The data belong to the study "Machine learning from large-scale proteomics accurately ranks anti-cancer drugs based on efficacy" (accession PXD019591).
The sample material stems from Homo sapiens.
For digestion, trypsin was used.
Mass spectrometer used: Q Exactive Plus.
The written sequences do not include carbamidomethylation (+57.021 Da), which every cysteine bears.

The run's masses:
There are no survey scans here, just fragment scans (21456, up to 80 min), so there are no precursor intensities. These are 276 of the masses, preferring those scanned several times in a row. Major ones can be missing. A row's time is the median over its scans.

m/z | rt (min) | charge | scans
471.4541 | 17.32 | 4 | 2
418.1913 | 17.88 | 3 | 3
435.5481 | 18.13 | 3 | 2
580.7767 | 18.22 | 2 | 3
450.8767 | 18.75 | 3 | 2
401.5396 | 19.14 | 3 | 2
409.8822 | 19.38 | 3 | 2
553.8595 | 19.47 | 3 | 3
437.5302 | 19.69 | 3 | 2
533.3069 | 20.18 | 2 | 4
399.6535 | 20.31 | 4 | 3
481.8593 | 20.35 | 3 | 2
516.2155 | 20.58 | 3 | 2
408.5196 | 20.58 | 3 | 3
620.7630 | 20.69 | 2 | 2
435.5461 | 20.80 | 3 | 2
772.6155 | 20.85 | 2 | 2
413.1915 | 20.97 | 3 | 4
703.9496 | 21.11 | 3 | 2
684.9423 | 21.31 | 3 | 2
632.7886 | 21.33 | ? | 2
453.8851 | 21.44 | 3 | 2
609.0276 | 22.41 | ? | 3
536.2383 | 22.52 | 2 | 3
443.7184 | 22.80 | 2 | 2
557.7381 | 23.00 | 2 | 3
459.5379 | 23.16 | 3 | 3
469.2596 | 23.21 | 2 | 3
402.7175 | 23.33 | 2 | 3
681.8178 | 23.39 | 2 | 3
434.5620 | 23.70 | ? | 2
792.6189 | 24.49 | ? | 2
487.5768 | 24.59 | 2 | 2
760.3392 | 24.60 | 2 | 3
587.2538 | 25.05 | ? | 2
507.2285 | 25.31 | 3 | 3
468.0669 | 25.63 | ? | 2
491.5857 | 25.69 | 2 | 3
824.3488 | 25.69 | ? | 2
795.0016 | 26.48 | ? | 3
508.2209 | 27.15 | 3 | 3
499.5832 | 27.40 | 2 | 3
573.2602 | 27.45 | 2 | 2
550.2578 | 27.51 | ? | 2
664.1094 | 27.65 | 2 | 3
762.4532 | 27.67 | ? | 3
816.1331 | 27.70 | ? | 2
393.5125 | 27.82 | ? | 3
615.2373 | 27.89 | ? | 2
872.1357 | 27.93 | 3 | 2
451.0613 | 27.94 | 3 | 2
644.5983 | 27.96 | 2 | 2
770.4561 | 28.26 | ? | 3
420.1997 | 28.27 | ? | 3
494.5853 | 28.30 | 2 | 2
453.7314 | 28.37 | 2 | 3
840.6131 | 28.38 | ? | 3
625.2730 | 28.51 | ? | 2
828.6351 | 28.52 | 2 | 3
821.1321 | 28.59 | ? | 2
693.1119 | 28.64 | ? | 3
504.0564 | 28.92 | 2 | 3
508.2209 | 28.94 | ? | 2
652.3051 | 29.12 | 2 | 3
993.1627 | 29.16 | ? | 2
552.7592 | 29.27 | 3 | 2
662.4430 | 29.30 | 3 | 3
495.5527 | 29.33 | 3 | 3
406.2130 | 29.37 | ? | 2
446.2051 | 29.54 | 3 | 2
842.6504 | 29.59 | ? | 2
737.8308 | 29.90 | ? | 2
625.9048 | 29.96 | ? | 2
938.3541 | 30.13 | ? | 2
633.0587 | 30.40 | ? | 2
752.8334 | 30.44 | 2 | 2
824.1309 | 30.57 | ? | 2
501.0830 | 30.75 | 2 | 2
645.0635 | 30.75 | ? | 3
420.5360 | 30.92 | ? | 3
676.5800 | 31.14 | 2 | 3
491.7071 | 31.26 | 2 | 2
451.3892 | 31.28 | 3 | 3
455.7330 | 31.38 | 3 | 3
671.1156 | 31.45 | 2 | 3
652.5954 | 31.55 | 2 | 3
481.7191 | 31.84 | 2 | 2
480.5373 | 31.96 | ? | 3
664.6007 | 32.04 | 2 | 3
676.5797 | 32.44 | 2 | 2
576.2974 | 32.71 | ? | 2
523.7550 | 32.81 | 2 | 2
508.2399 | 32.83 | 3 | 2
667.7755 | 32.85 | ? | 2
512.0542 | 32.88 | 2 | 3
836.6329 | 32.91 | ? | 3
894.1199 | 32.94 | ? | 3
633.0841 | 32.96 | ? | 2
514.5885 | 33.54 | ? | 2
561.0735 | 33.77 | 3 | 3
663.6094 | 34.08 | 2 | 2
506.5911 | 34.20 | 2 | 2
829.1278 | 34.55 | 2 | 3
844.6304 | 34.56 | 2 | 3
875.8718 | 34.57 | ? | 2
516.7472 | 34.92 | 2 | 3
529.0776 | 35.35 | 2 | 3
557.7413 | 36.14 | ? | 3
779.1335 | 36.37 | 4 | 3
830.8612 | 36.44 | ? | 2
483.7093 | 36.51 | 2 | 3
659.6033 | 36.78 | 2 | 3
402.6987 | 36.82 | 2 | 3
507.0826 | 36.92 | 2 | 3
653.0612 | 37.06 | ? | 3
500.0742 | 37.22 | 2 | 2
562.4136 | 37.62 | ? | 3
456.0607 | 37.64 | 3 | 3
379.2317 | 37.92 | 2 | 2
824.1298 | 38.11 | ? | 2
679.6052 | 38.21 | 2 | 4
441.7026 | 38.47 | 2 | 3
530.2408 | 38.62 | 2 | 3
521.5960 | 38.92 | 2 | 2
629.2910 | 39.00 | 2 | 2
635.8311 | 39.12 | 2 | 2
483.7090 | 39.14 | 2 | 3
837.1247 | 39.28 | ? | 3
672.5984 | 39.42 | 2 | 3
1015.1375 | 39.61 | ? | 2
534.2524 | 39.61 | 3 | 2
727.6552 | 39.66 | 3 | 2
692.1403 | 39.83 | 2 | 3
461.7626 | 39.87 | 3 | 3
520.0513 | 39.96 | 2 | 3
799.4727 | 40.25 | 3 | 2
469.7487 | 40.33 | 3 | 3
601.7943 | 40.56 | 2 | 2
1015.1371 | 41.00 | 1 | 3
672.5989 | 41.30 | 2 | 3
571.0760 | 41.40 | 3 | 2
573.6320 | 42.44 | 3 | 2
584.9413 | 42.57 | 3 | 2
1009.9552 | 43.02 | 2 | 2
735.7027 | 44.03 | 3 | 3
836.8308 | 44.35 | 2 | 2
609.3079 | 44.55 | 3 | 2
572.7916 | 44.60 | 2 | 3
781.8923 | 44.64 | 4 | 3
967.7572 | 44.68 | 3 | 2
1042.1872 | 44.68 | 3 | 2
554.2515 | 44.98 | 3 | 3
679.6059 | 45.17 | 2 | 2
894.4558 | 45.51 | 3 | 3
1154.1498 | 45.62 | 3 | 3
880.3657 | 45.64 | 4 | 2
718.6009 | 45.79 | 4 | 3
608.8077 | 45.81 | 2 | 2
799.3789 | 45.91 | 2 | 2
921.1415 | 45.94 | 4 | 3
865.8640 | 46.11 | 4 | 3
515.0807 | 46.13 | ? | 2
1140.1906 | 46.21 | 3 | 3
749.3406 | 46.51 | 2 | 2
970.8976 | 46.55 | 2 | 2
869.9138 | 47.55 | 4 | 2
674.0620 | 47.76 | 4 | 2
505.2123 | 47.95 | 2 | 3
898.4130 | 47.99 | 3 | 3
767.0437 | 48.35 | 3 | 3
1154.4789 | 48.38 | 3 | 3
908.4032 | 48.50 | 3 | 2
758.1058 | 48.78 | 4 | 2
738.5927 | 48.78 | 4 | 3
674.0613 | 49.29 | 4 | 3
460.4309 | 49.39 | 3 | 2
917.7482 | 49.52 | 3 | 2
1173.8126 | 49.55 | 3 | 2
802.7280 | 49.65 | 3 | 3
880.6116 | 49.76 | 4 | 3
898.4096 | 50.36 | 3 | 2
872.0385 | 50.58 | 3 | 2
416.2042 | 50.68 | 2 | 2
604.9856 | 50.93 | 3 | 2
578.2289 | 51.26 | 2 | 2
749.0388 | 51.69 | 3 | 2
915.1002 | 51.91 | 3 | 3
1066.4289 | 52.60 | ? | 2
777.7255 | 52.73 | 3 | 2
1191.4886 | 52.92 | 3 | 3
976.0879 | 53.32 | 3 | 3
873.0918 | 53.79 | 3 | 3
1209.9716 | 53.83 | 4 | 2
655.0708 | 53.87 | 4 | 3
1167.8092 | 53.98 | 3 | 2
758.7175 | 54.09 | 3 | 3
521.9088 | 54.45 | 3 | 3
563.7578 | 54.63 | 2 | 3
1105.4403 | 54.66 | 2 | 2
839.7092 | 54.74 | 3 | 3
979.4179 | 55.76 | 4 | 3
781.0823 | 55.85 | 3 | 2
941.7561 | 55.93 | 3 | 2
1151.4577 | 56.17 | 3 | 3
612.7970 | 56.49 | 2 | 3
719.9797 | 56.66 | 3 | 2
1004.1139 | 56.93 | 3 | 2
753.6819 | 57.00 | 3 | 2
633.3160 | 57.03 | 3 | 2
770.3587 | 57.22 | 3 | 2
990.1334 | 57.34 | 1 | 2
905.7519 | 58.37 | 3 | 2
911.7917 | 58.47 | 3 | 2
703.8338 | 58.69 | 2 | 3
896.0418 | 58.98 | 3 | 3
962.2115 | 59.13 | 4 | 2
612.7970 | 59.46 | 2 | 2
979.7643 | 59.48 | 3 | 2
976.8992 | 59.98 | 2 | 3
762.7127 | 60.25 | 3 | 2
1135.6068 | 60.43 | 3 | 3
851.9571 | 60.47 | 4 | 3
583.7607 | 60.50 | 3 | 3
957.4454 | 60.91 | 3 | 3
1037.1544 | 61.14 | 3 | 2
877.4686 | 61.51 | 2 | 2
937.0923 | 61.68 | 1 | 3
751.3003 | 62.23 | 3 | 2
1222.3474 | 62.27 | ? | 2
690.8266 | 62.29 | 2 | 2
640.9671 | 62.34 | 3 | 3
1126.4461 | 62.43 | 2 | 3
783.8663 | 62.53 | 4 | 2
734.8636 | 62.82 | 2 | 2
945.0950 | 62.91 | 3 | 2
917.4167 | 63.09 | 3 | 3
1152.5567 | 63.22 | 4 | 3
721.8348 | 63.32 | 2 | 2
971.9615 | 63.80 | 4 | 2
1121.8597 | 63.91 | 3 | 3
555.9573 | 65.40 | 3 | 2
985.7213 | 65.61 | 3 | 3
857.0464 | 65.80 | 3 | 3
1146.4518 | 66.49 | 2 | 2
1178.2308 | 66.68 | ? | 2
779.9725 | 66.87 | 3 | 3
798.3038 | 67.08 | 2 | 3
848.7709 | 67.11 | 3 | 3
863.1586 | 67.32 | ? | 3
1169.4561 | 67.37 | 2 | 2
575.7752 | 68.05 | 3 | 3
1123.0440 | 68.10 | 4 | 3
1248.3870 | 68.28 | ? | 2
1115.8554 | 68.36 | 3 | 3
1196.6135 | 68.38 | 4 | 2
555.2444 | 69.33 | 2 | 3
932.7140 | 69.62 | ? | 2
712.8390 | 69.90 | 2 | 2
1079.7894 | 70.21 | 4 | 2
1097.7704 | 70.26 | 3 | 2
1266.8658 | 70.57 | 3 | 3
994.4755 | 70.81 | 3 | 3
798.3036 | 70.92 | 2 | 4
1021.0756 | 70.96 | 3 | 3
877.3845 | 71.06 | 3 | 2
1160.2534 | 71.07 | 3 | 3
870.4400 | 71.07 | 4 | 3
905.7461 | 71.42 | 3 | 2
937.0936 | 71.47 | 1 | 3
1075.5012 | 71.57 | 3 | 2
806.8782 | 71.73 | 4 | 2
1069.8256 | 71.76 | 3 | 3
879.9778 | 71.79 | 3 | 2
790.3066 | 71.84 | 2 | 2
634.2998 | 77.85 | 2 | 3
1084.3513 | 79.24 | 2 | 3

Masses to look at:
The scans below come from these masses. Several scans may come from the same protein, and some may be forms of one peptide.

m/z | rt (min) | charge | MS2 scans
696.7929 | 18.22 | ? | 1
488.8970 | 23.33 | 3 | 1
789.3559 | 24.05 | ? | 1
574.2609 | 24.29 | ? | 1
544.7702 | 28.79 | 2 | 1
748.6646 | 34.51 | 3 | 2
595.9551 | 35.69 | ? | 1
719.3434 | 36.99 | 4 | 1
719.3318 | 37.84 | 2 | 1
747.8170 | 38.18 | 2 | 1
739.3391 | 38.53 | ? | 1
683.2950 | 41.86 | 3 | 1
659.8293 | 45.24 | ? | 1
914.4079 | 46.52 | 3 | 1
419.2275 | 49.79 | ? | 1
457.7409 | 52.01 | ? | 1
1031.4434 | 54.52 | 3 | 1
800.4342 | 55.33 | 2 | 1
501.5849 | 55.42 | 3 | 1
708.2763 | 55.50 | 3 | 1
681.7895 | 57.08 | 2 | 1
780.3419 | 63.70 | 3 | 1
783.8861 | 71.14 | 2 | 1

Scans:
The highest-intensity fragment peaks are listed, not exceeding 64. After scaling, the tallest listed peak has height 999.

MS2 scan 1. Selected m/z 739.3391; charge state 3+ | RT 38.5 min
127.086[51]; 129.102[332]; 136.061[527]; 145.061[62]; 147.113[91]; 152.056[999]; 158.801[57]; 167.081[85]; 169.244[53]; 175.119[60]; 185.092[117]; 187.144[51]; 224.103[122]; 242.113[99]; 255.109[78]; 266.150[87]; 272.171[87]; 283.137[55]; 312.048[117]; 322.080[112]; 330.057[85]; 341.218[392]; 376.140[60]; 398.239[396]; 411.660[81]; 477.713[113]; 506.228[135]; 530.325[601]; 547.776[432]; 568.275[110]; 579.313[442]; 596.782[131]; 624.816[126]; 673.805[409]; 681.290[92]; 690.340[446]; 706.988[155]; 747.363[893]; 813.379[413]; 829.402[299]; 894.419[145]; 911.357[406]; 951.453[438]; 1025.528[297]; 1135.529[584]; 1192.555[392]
Interpreted peaks: 129.102 is y1-H2O+ | 147.113 is y1+ | 224.103 is internal GPS-H2O | 242.113 is internal GPS | 376.140 is b9-H2O++ | 411.660 is b10-H2O++ | 568.275 is y13++ | 596.782 is y14++ | 690.340 is y8+ | 747.363 is y9+ | 813.379 is b11-H3PO4+ | 894.419 is y10+ | 911.357 is b11+ | 951.453 is y11+ | 1135.529 is y13+ | 1192.555 is y14+
Rank 1: KASGS[Phospho]GGGSAALGPSGFGPSGGSGTK (30%); KAS[Phospho]GSGGGSAALGPSGFGPSGGSGTK (30%); KASGSGGGS[Phospho]AALGPSGFGPSGGSGTK (30%)
These differ only in where the modification sits.

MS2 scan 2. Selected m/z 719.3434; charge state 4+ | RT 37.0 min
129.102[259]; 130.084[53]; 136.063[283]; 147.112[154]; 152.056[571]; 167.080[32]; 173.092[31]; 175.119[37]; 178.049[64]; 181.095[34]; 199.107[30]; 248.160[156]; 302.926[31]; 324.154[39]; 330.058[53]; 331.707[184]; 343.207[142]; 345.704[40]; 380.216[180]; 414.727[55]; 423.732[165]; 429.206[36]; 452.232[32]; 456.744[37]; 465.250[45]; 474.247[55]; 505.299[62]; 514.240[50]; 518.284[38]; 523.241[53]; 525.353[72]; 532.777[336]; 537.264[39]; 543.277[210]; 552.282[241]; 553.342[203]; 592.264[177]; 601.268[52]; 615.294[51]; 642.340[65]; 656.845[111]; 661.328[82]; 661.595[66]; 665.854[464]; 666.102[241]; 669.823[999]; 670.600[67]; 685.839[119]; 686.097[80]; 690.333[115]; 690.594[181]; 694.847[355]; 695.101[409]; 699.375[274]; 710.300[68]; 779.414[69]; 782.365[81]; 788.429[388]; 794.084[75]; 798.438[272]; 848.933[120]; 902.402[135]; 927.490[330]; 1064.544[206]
Interpreted peaks: 129.102 is y1-H2O+ | 130.084 is y1-NH3+ | 147.112 is y1+ | 248.160 is y2+ | 343.207 is b3+ | 345.704 is b6++ | 380.216 is b7-H3PO4++ | 423.732 is b8-H3PO4++ | 429.206 is b7++ | 474.247 is b9-H3PO4++ | 505.299 is y5+ | 514.240 is b9-H2O++ | 523.241 is b9++ | 532.777 is y10++ | 553.342 is b5+ | 601.268 is b11-H3PO4++ | 694.847 is prec-H3PO4++++ | 695.101 is prec-H3PO4++++ M+1 | 699.375 is y7+ | 779.414 is y15-H2O++ | 788.429 is y15++ | 798.438 is y8+ | 927.490 is y9+ | 1064.544 is y10+
Rank 1: SVRPIHS[Phospho]STSS[Phospho]PTISIHEVGHTGVTK (65%); SVRPIHS[Phospho]STS[Phospho]SPTISIHEVGHTGVTK (15%); SVRPIHSS[Phospho]TSS[Phospho]PTISIHEVGHTGVTK (10%); SVRPIHS[Phospho]ST[Phospho]SSPTISIHEVGHTGVTK (5%)
These differ only in where the modification sits.

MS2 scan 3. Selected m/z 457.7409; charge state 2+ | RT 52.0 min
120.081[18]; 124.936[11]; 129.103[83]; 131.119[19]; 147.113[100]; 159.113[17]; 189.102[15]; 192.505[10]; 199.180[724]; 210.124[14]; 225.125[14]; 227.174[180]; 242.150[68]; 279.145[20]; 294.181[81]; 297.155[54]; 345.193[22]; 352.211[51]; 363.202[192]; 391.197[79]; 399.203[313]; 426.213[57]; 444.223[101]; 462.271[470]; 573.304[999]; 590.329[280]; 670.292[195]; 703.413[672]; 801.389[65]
Interpreted peaks: 120.081 is imm(F) | 129.103 is y1-H2O+ | 147.113 is y1+ | 199.180 is a2+ | 227.174 is b2+ | 242.150 is internal LQ | 294.181 is y2+ | 352.211 is y6-H3PO4++ | 363.202 is y3-H3PO4+ | 462.271 is y4-H3PO4+ | 590.329 is y5-H3PO4+ | 670.292 is y5-H2O+ | 703.413 is y6-H3PO4+ | 801.389 is y6+
Rank 1: ILQVS[Phospho]FK (99%)

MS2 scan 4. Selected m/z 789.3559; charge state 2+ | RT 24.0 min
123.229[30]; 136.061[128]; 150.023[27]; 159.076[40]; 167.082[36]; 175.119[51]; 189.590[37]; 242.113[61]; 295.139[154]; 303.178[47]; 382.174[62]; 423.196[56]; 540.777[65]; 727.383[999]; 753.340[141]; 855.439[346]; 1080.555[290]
Interpreted peaks: 159.076 is b2+ | 175.119 is y1+ | 242.113 is b3-H2O+ | 303.178 is y2+ | 540.777 is y9++ | 727.383 is y6+ | 753.340 is b8-H3PO4+ | 855.439 is y7+ | 1080.555 is y9+
Rank 1: SATAS[Phospho]PQQPQAQQR (75%); SAT[Phospho]ASPQQPQAQQR (15%)
These differ only in where the modification sits.

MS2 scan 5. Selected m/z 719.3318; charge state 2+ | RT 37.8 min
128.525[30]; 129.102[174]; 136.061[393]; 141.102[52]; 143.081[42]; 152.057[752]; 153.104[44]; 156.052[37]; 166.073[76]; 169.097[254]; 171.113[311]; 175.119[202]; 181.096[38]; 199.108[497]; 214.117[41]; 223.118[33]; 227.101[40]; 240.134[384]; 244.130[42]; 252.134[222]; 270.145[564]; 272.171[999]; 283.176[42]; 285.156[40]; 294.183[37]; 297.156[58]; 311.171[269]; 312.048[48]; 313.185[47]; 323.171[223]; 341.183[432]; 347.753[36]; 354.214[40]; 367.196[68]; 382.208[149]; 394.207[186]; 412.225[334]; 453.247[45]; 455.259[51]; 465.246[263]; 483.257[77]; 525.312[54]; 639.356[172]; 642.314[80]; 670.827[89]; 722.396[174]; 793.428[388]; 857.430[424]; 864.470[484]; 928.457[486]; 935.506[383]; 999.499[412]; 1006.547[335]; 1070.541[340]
Interpreted peaks: 141.102 is internal PA-CO | 143.081 is internal AA | 169.097 is internal PA | 171.113 is a2+ | 175.119 is y1+ | 181.096 is b2-H2O+ | 199.108 is b2+ | 214.117 is internal AAA | 240.134 is internal PAA | 252.134 is b3-H2O+ | 270.145 is b3+ | 272.171 is y2+ | 285.156 is internal AAAA | 311.171 is internal PAAA | 313.185 is a4+ | 323.171 is b4-H2O+ | 341.183 is b4+ | 382.208 is internal PAAAA | 394.207 is b5-H2O+ | 412.225 is b5+ | 453.247 is internal PAAAAA | 455.259 is a6+ | 465.246 is b6-H2O+ | 483.257 is b6+ | 525.312 is y5-H3PO4+ | 639.356 is y6-H3PO4+ | 857.430 is y8-H3PO4+ | 928.457 is b10+ | 999.499 is b11+ | 1070.541 is y11-H3PO4+
Rank 1: TPAAAAAM[Oxidation]NLAS[Phospho]PR (99%)

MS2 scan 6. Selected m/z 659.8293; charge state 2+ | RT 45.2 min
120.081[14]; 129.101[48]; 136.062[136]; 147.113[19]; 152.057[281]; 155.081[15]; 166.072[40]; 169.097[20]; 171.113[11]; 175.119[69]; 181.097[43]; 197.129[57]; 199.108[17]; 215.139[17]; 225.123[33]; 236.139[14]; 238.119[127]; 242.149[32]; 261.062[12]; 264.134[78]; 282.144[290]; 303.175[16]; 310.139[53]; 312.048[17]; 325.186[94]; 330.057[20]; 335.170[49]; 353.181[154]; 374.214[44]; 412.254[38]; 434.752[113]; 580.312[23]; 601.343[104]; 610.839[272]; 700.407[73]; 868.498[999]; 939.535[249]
Interpreted peaks: 169.097 is internal AP | 171.113 is internal AV | 175.119 is y1+ | 181.097 is b2-H3PO4+ | 199.108 is internal PT | 242.149 is internal LAG | 261.062 is b2-H2O+ | 282.144 is b3-H3PO4+ | 303.175 is y3+ | 353.181 is b4-H3PO4+ | 374.214 is y4+ | 434.752 is y9++ | 601.343 is y6+ | 610.839 is prec-H3PO4++ | 700.407 is y7+ | 868.498 is y9+ | 939.535 is y10+
Rank 1: T[Phospho]PTAPAVNLAGAR (90%); TPT[Phospho]APAVNLAGAR (5%)
These differ only in where the modification sits.

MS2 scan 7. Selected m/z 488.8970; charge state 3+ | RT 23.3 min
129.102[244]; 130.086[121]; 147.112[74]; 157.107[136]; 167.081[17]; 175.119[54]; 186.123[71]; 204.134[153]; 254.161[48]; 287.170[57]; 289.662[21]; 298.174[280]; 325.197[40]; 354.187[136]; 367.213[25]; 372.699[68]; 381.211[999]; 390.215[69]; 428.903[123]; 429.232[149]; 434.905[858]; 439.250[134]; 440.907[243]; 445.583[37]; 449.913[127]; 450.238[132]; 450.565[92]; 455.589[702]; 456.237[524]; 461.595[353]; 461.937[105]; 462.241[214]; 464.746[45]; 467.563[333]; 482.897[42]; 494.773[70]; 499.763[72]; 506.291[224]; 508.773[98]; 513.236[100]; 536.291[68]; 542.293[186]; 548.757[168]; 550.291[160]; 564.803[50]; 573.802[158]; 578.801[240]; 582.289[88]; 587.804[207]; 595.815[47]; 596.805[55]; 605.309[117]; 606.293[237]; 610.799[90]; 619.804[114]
Interpreted peaks: 129.102 is y1-H2O+ | 130.086 is y1-NH3+ | 147.112 is y1+ | 186.123 is y2-H2O+ | 204.134 is y2+ | 254.161 is b2+ | 287.170 is y3-CH4SO+ | 289.662 is b6-NH3++ | 298.174 is b6++ | 325.197 is b3+ | 381.211 is b8-H3PO4++ | 456.237 is prec-H3PO4+++ | 467.563 is prec-CH4SO+++ | 482.897 is prec-H2O+++ | 508.773 is b11-H3PO4++ | 513.236 is b10-H2O++ | 536.291 is internal PAGGRP | 542.293 is y6-CH4SO+ | 548.757 is b11-H2O++ | 582.289 is b12-H3PO4++ | 606.293 is y6+ | 610.799 is b13-H3PO4++
Rank 1: RPAGGRPS[Phospho]PSAM[Oxidation]GK (98%)

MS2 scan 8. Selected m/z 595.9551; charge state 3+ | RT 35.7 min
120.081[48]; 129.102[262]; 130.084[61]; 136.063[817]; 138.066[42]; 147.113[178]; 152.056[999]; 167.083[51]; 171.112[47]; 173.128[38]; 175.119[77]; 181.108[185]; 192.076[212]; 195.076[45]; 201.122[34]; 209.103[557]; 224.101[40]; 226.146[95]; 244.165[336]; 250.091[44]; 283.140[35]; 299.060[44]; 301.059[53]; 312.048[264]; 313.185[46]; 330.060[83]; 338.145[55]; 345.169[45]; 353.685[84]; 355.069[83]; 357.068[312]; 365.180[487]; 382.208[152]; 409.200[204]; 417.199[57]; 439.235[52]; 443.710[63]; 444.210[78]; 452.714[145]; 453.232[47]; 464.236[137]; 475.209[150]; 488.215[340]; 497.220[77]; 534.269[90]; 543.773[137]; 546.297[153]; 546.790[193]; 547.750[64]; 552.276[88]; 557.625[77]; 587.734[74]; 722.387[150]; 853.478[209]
Interpreted peaks: 129.102 is y1-H2O+ | 130.084 is y1-NH3+ | 147.113 is y1+ | 181.108 is a2+ | 209.103 is b2+ | 244.165 is y2+ | 313.185 is y3-H2O+ | 338.145 is b3+ | 345.169 is b6++ | 409.200 is b7++ | 443.710 is b8-H2O++ | 452.714 is b8++ | 534.269 is b5-H2O+ | 543.773 is b10-H3PO4++ | 552.276 is b5+
Rank 1: AHETLHQSLS[Phospho]LASSPK (40%); AHETLHQSLSLASS[Phospho]PK (30%); AHETLHQS[Phospho]LSLASSPK (25%); AHETLHQSLSLAS[Phospho]SPK (5%)
These differ only in where the modification sits.

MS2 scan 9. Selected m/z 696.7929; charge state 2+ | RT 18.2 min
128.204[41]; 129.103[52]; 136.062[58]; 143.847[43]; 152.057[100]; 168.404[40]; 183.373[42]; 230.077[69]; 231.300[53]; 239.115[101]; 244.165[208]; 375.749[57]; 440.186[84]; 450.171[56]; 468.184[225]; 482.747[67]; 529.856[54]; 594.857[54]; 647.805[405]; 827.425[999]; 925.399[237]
Interpreted peaks: 129.103 is y1-H2O+ | 230.077 is b2+ | 239.115 is internal TH | 244.165 is y2+ | 440.186 is a4+ | 450.171 is b4-H2O+ | 468.184 is b4+ | 482.747 is y10-H3PO4++ | 647.805 is prec-H3PO4++ | 827.425 is y9-H3PO4+ | 925.399 is y9+
Rank 1: NDTHPTTGSAS[Phospho]PK (50%); NDTHPTTGS[Phospho]ASPK (15%); NDTHPT[Phospho]TGSASPK (10%); NDTHPTT[Phospho]GSASPK (10%)
These differ only in where the modification sits.

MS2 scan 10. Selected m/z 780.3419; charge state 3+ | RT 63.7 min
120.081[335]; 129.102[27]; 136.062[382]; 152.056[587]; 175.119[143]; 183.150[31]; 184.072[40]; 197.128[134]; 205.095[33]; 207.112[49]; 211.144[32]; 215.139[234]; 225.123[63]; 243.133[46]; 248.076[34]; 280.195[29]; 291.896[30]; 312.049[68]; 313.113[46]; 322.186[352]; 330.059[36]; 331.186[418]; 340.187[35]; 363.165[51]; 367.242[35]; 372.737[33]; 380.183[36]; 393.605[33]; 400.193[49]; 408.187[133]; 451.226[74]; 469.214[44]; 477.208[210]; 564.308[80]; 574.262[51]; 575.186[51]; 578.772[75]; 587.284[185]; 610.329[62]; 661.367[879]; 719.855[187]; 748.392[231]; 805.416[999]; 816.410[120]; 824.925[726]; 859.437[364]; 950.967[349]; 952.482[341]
Interpreted peaks: 120.081 is imm(F) | 175.119 is y1+ | 183.150 is internal PL-CO | 205.095 is internal FG | 211.144 is internal PL | 215.139 is a2+ | 225.123 is b2-H2O+ | 243.133 is b2+ | 322.186 is y2+ | 331.186 is y5++ | 340.187 is internal PLE | 367.242 is internal PLR | 400.193 is internal REN | 451.226 is y3+ | 564.308 is y4+ | 610.329 is internal PLREN | 661.367 is y5+ | 719.855 is y12++ | 748.392 is y6+ | 805.416 is y7+ | 816.410 is y14-NH3++ | 824.925 is y14++ | 859.437 is y15-H3PO4++ | 952.482 is y8+
Rank 1: ELS[Phospho]NS[Phospho]PLRENSFGSPLEFR (99%)

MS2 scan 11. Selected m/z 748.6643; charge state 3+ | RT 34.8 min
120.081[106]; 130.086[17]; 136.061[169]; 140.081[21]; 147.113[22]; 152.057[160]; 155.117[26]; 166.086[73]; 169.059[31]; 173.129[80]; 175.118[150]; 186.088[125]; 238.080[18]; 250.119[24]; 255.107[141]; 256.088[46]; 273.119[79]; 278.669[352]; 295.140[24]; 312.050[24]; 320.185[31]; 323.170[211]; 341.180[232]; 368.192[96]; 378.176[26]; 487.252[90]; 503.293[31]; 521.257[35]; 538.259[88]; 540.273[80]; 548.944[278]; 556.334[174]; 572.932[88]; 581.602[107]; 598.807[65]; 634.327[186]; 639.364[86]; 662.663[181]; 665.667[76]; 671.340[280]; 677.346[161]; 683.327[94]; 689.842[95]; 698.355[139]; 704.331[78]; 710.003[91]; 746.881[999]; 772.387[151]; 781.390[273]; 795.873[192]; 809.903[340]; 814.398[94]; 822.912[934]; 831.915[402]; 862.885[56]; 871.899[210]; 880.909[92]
Interpreted peaks: 169.059 is b2-NH3+ | 175.118 is y1+ | 186.088 is b2+ | 255.107 is b3-H2O+ | 256.088 is b3-NH3+ | 273.119 is b3+ | 278.669 is y4++ | 320.185 is y5-H3PO4++ | 368.192 is b4-H2O+ | 487.252 is b5+ | 556.334 is y4+ | 598.807 is y10-H3PO4++ | 634.327 is y11-H3PO4++ | 639.364 is y5-H3PO4+ | 683.327 is y11++ | 698.355 is y12-H3PO4++ | 746.881 is y13-H3PO4++ | 781.390 is b8-H3PO4+ | 795.873 is y13++ | 880.909 is y15-H3PO4++
Rank 1: QGSITS[Phospho]PQANEQSVT[Phospho]PQRR (95%)

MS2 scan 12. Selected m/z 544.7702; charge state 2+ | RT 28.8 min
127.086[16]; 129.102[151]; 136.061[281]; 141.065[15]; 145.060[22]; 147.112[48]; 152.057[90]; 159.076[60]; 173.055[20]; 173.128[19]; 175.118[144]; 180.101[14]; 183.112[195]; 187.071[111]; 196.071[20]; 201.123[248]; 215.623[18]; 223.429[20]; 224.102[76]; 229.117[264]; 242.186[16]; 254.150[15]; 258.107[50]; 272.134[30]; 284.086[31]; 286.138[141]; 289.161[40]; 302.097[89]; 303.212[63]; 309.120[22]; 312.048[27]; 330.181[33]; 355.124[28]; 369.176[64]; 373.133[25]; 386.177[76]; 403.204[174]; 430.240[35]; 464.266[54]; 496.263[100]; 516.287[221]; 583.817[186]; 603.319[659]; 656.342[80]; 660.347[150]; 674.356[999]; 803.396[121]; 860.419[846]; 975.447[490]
Interpreted peaks: 141.065 is internal AS-H2O | 145.060 is internal DG-CO | 159.076 is internal AS | 173.055 is internal DG | 175.118 is y1+ | 187.071 is internal GE | 201.123 is a2+ | 229.117 is b2+ | 258.107 is internal GEA | 272.134 is y2-NH3+ | 284.086 is internal DGE-H2O | 286.138 is b3+ | 289.161 is y2+ | 302.097 is internal DGE | 373.133 is internal DGEA | 386.177 is y3-NH3+ | 403.204 is y3+ | 516.287 is y4+ | 603.319 is y5+ | 656.342 is y6-H2O+ | 674.356 is y6+ | 803.396 is y7+ | 860.419 is y8+ | 975.447 is y9+
Rank 1: LDGEASINNR (99%)

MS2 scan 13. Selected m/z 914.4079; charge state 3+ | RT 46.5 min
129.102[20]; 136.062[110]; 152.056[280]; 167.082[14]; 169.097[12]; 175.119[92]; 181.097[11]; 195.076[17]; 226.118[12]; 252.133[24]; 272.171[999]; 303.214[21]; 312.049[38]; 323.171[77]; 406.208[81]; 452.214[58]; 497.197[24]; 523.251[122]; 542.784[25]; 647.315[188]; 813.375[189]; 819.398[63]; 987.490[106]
Interpreted peaks: 169.097 is internal PA | 175.119 is y1+ | 226.118 is internal GPA | 252.133 is b3+ | 272.171 is y2+ | 323.171 is b4+ | 452.214 is b5+ | 523.251 is b6+ | 647.315 is y5+ | 819.398 is y7+ | 987.490 is y9+
Rank 1: PGPAEAPSPTASPSGDAS[Phospho]PPATAPYDPR (30%); PGPAEAPSPTAS[Phospho]PSGDASPPATAPYDPR (25%); PGPAEAPS[Phospho]PTASPSGDASPPATAPYDPR (25%); none of these (20%)
These differ only in where the modification sits.

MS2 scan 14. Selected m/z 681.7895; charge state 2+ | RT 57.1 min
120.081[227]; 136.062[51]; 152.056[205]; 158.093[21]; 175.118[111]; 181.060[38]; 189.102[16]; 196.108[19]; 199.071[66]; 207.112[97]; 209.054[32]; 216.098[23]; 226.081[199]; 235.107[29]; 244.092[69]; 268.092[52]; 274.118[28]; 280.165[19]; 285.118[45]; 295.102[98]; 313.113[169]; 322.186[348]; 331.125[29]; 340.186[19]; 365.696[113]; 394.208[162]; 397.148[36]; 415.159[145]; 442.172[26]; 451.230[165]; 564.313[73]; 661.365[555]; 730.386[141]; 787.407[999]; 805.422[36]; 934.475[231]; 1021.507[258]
Against scan 10, this peptide measures about 976.44 Da lighter. Recurring here: that scan's y1+, y2+, y3+, y4+ and y5+.
Interpreted peaks: 120.081 is imm(F) | 158.093 is y1-NH3+ | 175.118 is y1+ | 207.112 is internal SF-CO | 216.098 is a2+ | 226.081 is b2-H2O+ | 235.107 is internal SF | 244.092 is b2+ | 313.113 is b3-H2O+ | 322.186 is y2+ | 331.125 is b3+ | 340.186 is internal PLE | 365.696 is y6-H3PO4++ | 394.208 is y7-H3PO4++ | 451.230 is y3+ | 564.313 is y4+ | 661.365 is y5+ | 730.386 is y6-H3PO4+ | 787.407 is y7-H3PO4+ | 934.475 is y8-H3PO4+ | 1021.507 is y9-H3PO4+
Rank 1: ENSFGS[Phospho]PLEFR (99%)

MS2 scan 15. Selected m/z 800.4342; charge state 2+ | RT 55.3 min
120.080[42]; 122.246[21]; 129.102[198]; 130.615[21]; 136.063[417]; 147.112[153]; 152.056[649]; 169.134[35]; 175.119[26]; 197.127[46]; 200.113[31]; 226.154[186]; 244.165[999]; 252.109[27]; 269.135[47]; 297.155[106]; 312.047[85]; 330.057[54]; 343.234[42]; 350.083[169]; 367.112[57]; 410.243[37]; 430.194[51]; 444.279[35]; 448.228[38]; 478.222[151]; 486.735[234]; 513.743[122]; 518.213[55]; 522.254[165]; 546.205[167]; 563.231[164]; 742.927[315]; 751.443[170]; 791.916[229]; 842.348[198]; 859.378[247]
Interpreted peaks: none
Rank 1: unidentified

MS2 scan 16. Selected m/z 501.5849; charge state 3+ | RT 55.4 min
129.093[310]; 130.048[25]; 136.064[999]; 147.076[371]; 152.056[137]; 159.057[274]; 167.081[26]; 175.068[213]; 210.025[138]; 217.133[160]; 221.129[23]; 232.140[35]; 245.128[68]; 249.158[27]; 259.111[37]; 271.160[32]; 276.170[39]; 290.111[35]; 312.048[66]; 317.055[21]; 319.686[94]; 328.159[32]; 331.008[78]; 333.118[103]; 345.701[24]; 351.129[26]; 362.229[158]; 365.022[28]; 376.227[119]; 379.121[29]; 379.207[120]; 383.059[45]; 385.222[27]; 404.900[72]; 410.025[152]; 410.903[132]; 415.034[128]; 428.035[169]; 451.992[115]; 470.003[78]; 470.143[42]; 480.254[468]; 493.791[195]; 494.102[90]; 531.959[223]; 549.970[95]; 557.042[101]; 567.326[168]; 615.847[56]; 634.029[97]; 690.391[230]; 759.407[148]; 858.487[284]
Interpreted peaks: 147.076 is a2+ | 232.140 is y2+ | 345.701 is y6++ | 379.207 is y3+ | 480.254 is y4+ | 493.791 is y9-H3PO4++ | 567.326 is y10-H3PO4++ | 615.847 is y11-H3PO4++ | 690.391 is y6+ | 759.407 is y7-H3PO4+ | 858.487 is y8-H3PO4+
Rank 1: SSPFKVS[Phospho]PLTFGR (98%)

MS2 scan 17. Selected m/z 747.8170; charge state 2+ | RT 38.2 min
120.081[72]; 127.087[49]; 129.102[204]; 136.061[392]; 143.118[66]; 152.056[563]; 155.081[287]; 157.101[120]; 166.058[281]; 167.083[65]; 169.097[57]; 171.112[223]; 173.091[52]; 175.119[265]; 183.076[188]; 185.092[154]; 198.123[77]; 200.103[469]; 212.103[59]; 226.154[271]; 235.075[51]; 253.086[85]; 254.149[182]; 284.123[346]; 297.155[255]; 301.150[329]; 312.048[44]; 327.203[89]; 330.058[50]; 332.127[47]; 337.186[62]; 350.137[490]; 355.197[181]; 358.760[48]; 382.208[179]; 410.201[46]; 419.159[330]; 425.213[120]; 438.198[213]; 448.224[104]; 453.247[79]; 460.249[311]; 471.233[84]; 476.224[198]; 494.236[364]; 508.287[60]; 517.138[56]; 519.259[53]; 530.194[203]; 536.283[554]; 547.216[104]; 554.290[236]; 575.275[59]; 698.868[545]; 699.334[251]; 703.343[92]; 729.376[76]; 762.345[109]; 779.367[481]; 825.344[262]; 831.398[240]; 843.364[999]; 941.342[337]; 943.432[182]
Interpreted peaks: 183.076 is b2-NH3+ | 200.103 is b2+ | 235.075 is y2-H2O+ | 253.086 is y2+ | 254.149 is internal PGV | 284.123 is b3-NH3+ | 297.155 is internal PAQ | 301.150 is b3+ | 332.127 is y3-H2O+ | 350.137 is y3+ | 355.197 is internal TPGV | 419.159 is y4-H3PO4+ | 425.213 is internal PAQQ | 438.198 is b5-NH3+ | 517.138 is y4+ | 536.283 is b6-H2O+ | 547.216 is y5-H3PO4+ | 554.290 is b6+ | 843.364 is y8-H3PO4+ | 941.342 is y8+
Rank 1: QATPGVPAQQS[Phospho]PSM[Oxidation] (99%)

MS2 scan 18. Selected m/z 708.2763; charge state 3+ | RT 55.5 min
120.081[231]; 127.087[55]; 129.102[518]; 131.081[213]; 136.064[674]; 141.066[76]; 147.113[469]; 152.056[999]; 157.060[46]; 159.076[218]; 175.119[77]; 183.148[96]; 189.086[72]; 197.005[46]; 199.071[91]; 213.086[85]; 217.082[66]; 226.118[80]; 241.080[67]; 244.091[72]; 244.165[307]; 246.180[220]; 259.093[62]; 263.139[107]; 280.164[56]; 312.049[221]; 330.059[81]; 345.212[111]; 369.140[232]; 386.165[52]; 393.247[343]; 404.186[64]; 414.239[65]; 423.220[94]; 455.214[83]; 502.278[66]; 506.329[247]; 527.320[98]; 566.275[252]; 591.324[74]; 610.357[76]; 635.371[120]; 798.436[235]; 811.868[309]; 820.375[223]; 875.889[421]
Interpreted peaks: 120.081 is imm(F) | 129.102 is y1-H2O+ | 131.081 is a2+ | 141.066 is b2-H2O+ | 147.113 is y1+ | 159.076 is b2+ | 246.180 is y2+ | 393.247 is y3+ | 506.329 is y4+ | 635.371 is y5+ | 798.436 is y6+
Rank 1: ASES[Phospho]S[Phospho]SEEKDDYEIFVK (30%); ASESS[Phospho]S[Phospho]EEKDDYEIFVK (25%); ASES[Phospho]SS[Phospho]EEKDDYEIFVK (20%); none of these (25%)
These differ only in where the modification sits.

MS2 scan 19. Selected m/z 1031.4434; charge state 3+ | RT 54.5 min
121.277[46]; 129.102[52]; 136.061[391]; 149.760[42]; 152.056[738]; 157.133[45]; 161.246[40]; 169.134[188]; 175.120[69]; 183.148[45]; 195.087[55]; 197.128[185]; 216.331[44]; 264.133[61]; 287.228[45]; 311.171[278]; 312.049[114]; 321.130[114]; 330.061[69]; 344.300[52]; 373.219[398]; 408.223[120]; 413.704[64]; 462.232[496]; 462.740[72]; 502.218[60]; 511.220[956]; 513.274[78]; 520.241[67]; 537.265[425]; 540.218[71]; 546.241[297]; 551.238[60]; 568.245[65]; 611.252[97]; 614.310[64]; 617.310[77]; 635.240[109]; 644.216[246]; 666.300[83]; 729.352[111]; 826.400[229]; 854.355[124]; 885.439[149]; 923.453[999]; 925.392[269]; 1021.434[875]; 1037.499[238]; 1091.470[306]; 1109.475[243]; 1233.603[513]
Interpreted peaks: 169.134 is internal PV-CO | 175.120 is y1+ | 195.087 is b2+ | 197.128 is internal PV | 311.171 is internal PVN | 321.130 is b4-H3PO4+ | 373.219 is y3+ | 408.223 is internal PVNP | 413.704 is y8-H3PO4++ | 462.232 is y9-H3PO4++ | 502.218 is y9-H2O++ | 511.220 is y9++ | 513.274 is y5-H3PO4+ | 540.218 is y4+ | 546.241 is b6-H3PO4+ | 568.245 is y10++ | 611.252 is y5+ | 617.310 is y12-H3PO4++ | 644.216 is b6+ | 666.300 is y12++ | 729.352 is y7-H3PO4+ | 826.400 is y8-H3PO4+ | 854.355 is b8+ | 923.453 is y9-H3PO4+ | 925.392 is b9+ | 1021.434 is y9+ | 1037.499 is y10-H3PO4+ | 1109.475 is b11-H3PO4+
Rank 1: HGGS[Phospho]PQPLATT[Phospho]PLSQEPVNPPSEAS[Phospho]PTR (65%); HGGS[Phospho]PQPLATTPLS[Phospho]QEPVNPPSEAS[Phospho]PTR (15%); HGGS[Phospho]PQPLAT[Phospho]TPLSQEPVNPPSEAS[Phospho]PTR (15%)
These differ only in where the modification sits.

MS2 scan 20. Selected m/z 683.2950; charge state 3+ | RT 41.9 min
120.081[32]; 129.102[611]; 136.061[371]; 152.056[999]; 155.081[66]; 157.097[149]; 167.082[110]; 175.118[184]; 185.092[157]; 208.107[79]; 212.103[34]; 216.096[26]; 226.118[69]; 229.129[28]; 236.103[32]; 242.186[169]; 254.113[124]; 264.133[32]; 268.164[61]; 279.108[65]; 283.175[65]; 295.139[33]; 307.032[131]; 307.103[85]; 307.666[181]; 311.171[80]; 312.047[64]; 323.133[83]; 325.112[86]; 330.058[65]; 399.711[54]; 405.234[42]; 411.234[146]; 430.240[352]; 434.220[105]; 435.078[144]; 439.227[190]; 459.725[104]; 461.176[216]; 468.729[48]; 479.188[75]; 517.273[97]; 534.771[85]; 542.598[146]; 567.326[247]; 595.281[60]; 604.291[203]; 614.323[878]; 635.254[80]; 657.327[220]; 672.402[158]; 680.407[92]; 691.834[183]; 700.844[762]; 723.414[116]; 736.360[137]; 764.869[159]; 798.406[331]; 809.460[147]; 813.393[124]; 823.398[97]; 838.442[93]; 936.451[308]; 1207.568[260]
Interpreted peaks: 175.118 is y1+ | 212.103 is internal GPG | 216.096 is internal GAS | 226.118 is internal PGA | 325.112 is b4-H3PO4+ | 405.234 is y7++ | 479.188 is b6-H3PO4+ | 534.771 is y10++ | 657.327 is y13++ | 672.402 is y6+ | 691.834 is y14-H2O++ | 700.844 is y14++ | 736.360 is y15++ | 764.869 is y16++ | 809.460 is y7+ | 813.393 is y17++
Rank 1: [Gln->pyro-Glu]-QS[Phospho]SGPGASSGTSGDHGELVVR (60%); [Gln->pyro-Glu]-QSS[Phospho]GPGASSGTSGDHGELVVR (30%)
These differ only in where the modification sits.

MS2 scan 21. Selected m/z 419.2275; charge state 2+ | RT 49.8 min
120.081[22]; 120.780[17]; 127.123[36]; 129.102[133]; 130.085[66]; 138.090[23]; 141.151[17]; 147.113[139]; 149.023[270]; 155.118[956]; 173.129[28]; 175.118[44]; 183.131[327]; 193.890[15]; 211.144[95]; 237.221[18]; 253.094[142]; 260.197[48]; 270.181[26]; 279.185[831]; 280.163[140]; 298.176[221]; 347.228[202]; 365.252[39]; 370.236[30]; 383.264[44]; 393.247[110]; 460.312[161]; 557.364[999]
Interpreted peaks: 129.102 is y1-H2O+ | 130.085 is y1-NH3+ | 147.113 is y1+ | 211.144 is internal IP | 253.094 is a2+ | 260.197 is y2+ | 270.181 is y5-H2O++ | 279.185 is y5++ | 280.163 is b3-H3PO4+ | 298.176 is internal PLS | 347.228 is y3+ | 370.236 is prec-H3PO4++ | 393.247 is b4-H3PO4+ | 460.312 is y4+ | 557.364 is y5+
Rank 1: S[Phospho]IPLSIK (90%)

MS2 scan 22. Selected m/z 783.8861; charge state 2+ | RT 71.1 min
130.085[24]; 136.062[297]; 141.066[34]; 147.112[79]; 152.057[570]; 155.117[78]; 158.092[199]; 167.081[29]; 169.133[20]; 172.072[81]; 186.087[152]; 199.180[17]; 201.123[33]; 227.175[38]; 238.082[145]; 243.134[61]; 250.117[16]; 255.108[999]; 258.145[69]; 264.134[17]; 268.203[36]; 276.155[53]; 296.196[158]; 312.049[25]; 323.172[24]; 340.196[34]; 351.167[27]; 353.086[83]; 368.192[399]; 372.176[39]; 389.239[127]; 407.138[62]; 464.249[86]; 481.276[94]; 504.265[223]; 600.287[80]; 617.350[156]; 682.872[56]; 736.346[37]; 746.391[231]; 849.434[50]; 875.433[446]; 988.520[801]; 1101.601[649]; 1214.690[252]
Interpreted peaks: 130.085 is y1-NH3+ | 147.112 is y1+ | 158.092 is a2+ | 186.087 is b2+ | 199.180 is internal IL-CO | 227.175 is internal IL | 243.134 is internal LE | 255.108 is b3-H3PO4+ | 258.145 is y2-H2O+ | 276.155 is y2+ | 353.086 is b3+ | 368.192 is b4-H3PO4+ | 372.176 is internal LEE | 389.239 is y3+ | 481.276 is b5-H3PO4+ | 504.265 is y4+ | 617.350 is y5+ | 746.391 is y6+ | 875.433 is y7+ | 988.520 is y8+ | 1101.601 is y9+ | 1214.690 is y10+
Rank 1: NAS[Phospho]ILLEELDLEK (99%)

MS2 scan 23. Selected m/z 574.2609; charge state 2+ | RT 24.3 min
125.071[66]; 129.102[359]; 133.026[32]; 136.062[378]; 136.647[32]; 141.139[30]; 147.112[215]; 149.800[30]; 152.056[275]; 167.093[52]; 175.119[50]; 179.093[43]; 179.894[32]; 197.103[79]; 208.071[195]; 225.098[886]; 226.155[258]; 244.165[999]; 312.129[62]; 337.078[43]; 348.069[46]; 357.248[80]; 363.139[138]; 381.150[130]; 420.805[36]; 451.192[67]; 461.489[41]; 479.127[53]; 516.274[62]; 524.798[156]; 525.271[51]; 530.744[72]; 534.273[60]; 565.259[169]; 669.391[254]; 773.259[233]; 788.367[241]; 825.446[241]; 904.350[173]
Interpreted peaks: 129.102 is y1-H2O+ | 147.112 is y1+ | 197.103 is a2+ | 225.098 is b2+ | 226.155 is y2-H2O+ | 244.165 is y2+ | 312.129 is b3+ | 357.248 is y3+ | 381.150 is b4-H3PO4+ | 479.127 is b4+ | 525.271 is prec-H3PO4++ | 530.744 is y9++ | 565.259 is prec-H2O++ | 669.391 is y6+ | 773.259 is b7-H2O+ | 825.446 is y8-H3PO4+ | 904.350 is b8+
Rank 1: SHSS[Phospho]PSQIPK (98%)

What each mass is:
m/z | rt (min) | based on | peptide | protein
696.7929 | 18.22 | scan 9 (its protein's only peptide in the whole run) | NDTHPTTGSAS[Phospho]PK (site uncertain) | CD33 (rests on one peptide)
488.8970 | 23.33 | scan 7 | RPAGGRPS[Phospho]PSAM[Oxidation]GK | LARP4B
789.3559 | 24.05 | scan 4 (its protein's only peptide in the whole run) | SATAS[Phospho]PQQPQAQQR (site uncertain) | SORBS1 (or a close relative) (rests on one peptide)
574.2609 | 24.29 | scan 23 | SHSS[Phospho]PSQIPK | PEAK1
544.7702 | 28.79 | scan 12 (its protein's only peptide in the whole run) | LDGEASINNR | AHSA1 (rests on one peptide)
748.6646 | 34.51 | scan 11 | QGSITS[Phospho]PQANEQSVT[Phospho]PQRR | SRRM2
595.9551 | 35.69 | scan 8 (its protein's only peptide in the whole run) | AHETLHQSLS[Phospho]LASSPK (site uncertain) | CDC25A (rests on one peptide)
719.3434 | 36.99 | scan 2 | SVRPIHS[Phospho]STSS[Phospho]PTISIHEVGHTGVTK (site uncertain) | PHKA2
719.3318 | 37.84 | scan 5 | TPAAAAAM[Oxidation]NLAS[Phospho]PR | SRRM2
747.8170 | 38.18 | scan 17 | QATPGVPAQQS[Phospho]PSM[Oxidation] | KDM1A
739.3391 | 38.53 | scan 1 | KASGS[Phospho]GGGSAALGPSGFGPSGGSGTK (site uncertain) | BRD2
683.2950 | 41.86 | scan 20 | [Gln->pyro-Glu]-QS[Phospho]SGPGASSGTSGDHGELVVR (site uncertain) | a variant or close relative of EEF1D
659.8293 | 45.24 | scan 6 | T[Phospho]PTAPAVNLAGAR (site uncertain) | SRRM2
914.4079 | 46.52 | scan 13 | PGPAEAPSPTASPSGDAS[Phospho]PPATAPYDPR (only a guess) | ZC3H4, if the peptide is right
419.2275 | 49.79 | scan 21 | S[Phospho]IPLSIK | BAP1 (or a close relative)
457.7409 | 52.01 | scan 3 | ILQVS[Phospho]FK | ELAVL1
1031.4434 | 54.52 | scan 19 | HGGS[Phospho]PQPLATT[Phospho]PLSQEPVNPPSEAS[Phospho]PTR (site uncertain) | SRRM2
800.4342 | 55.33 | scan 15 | unknown | -
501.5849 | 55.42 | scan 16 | SSPFKVS[Phospho]PLTFGR | CAVIN2
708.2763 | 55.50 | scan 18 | ASES[Phospho]S[Phospho]SEEKDDYEIFVK (only a guess) | SON, if the peptide is right
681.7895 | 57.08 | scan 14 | ENSFGS[Phospho]PLEFR | SRRM2
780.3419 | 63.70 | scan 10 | ELS[Phospho]NS[Phospho]PLRENSFGSPLEFR | SRRM2
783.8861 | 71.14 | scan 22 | NAS[Phospho]ILLEELDLEK | ANKRD17

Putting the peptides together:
- Scans 5, 6, 10, 11, 14 and 19: 6 peptides of Serine/arginine repetitive matrix protein 2 (SRRM2, Q9UQ35). These scans cover residues 374-401, 852-870, 1316-1334, 2261-2274 and 2289-2301 of its 2752 residues.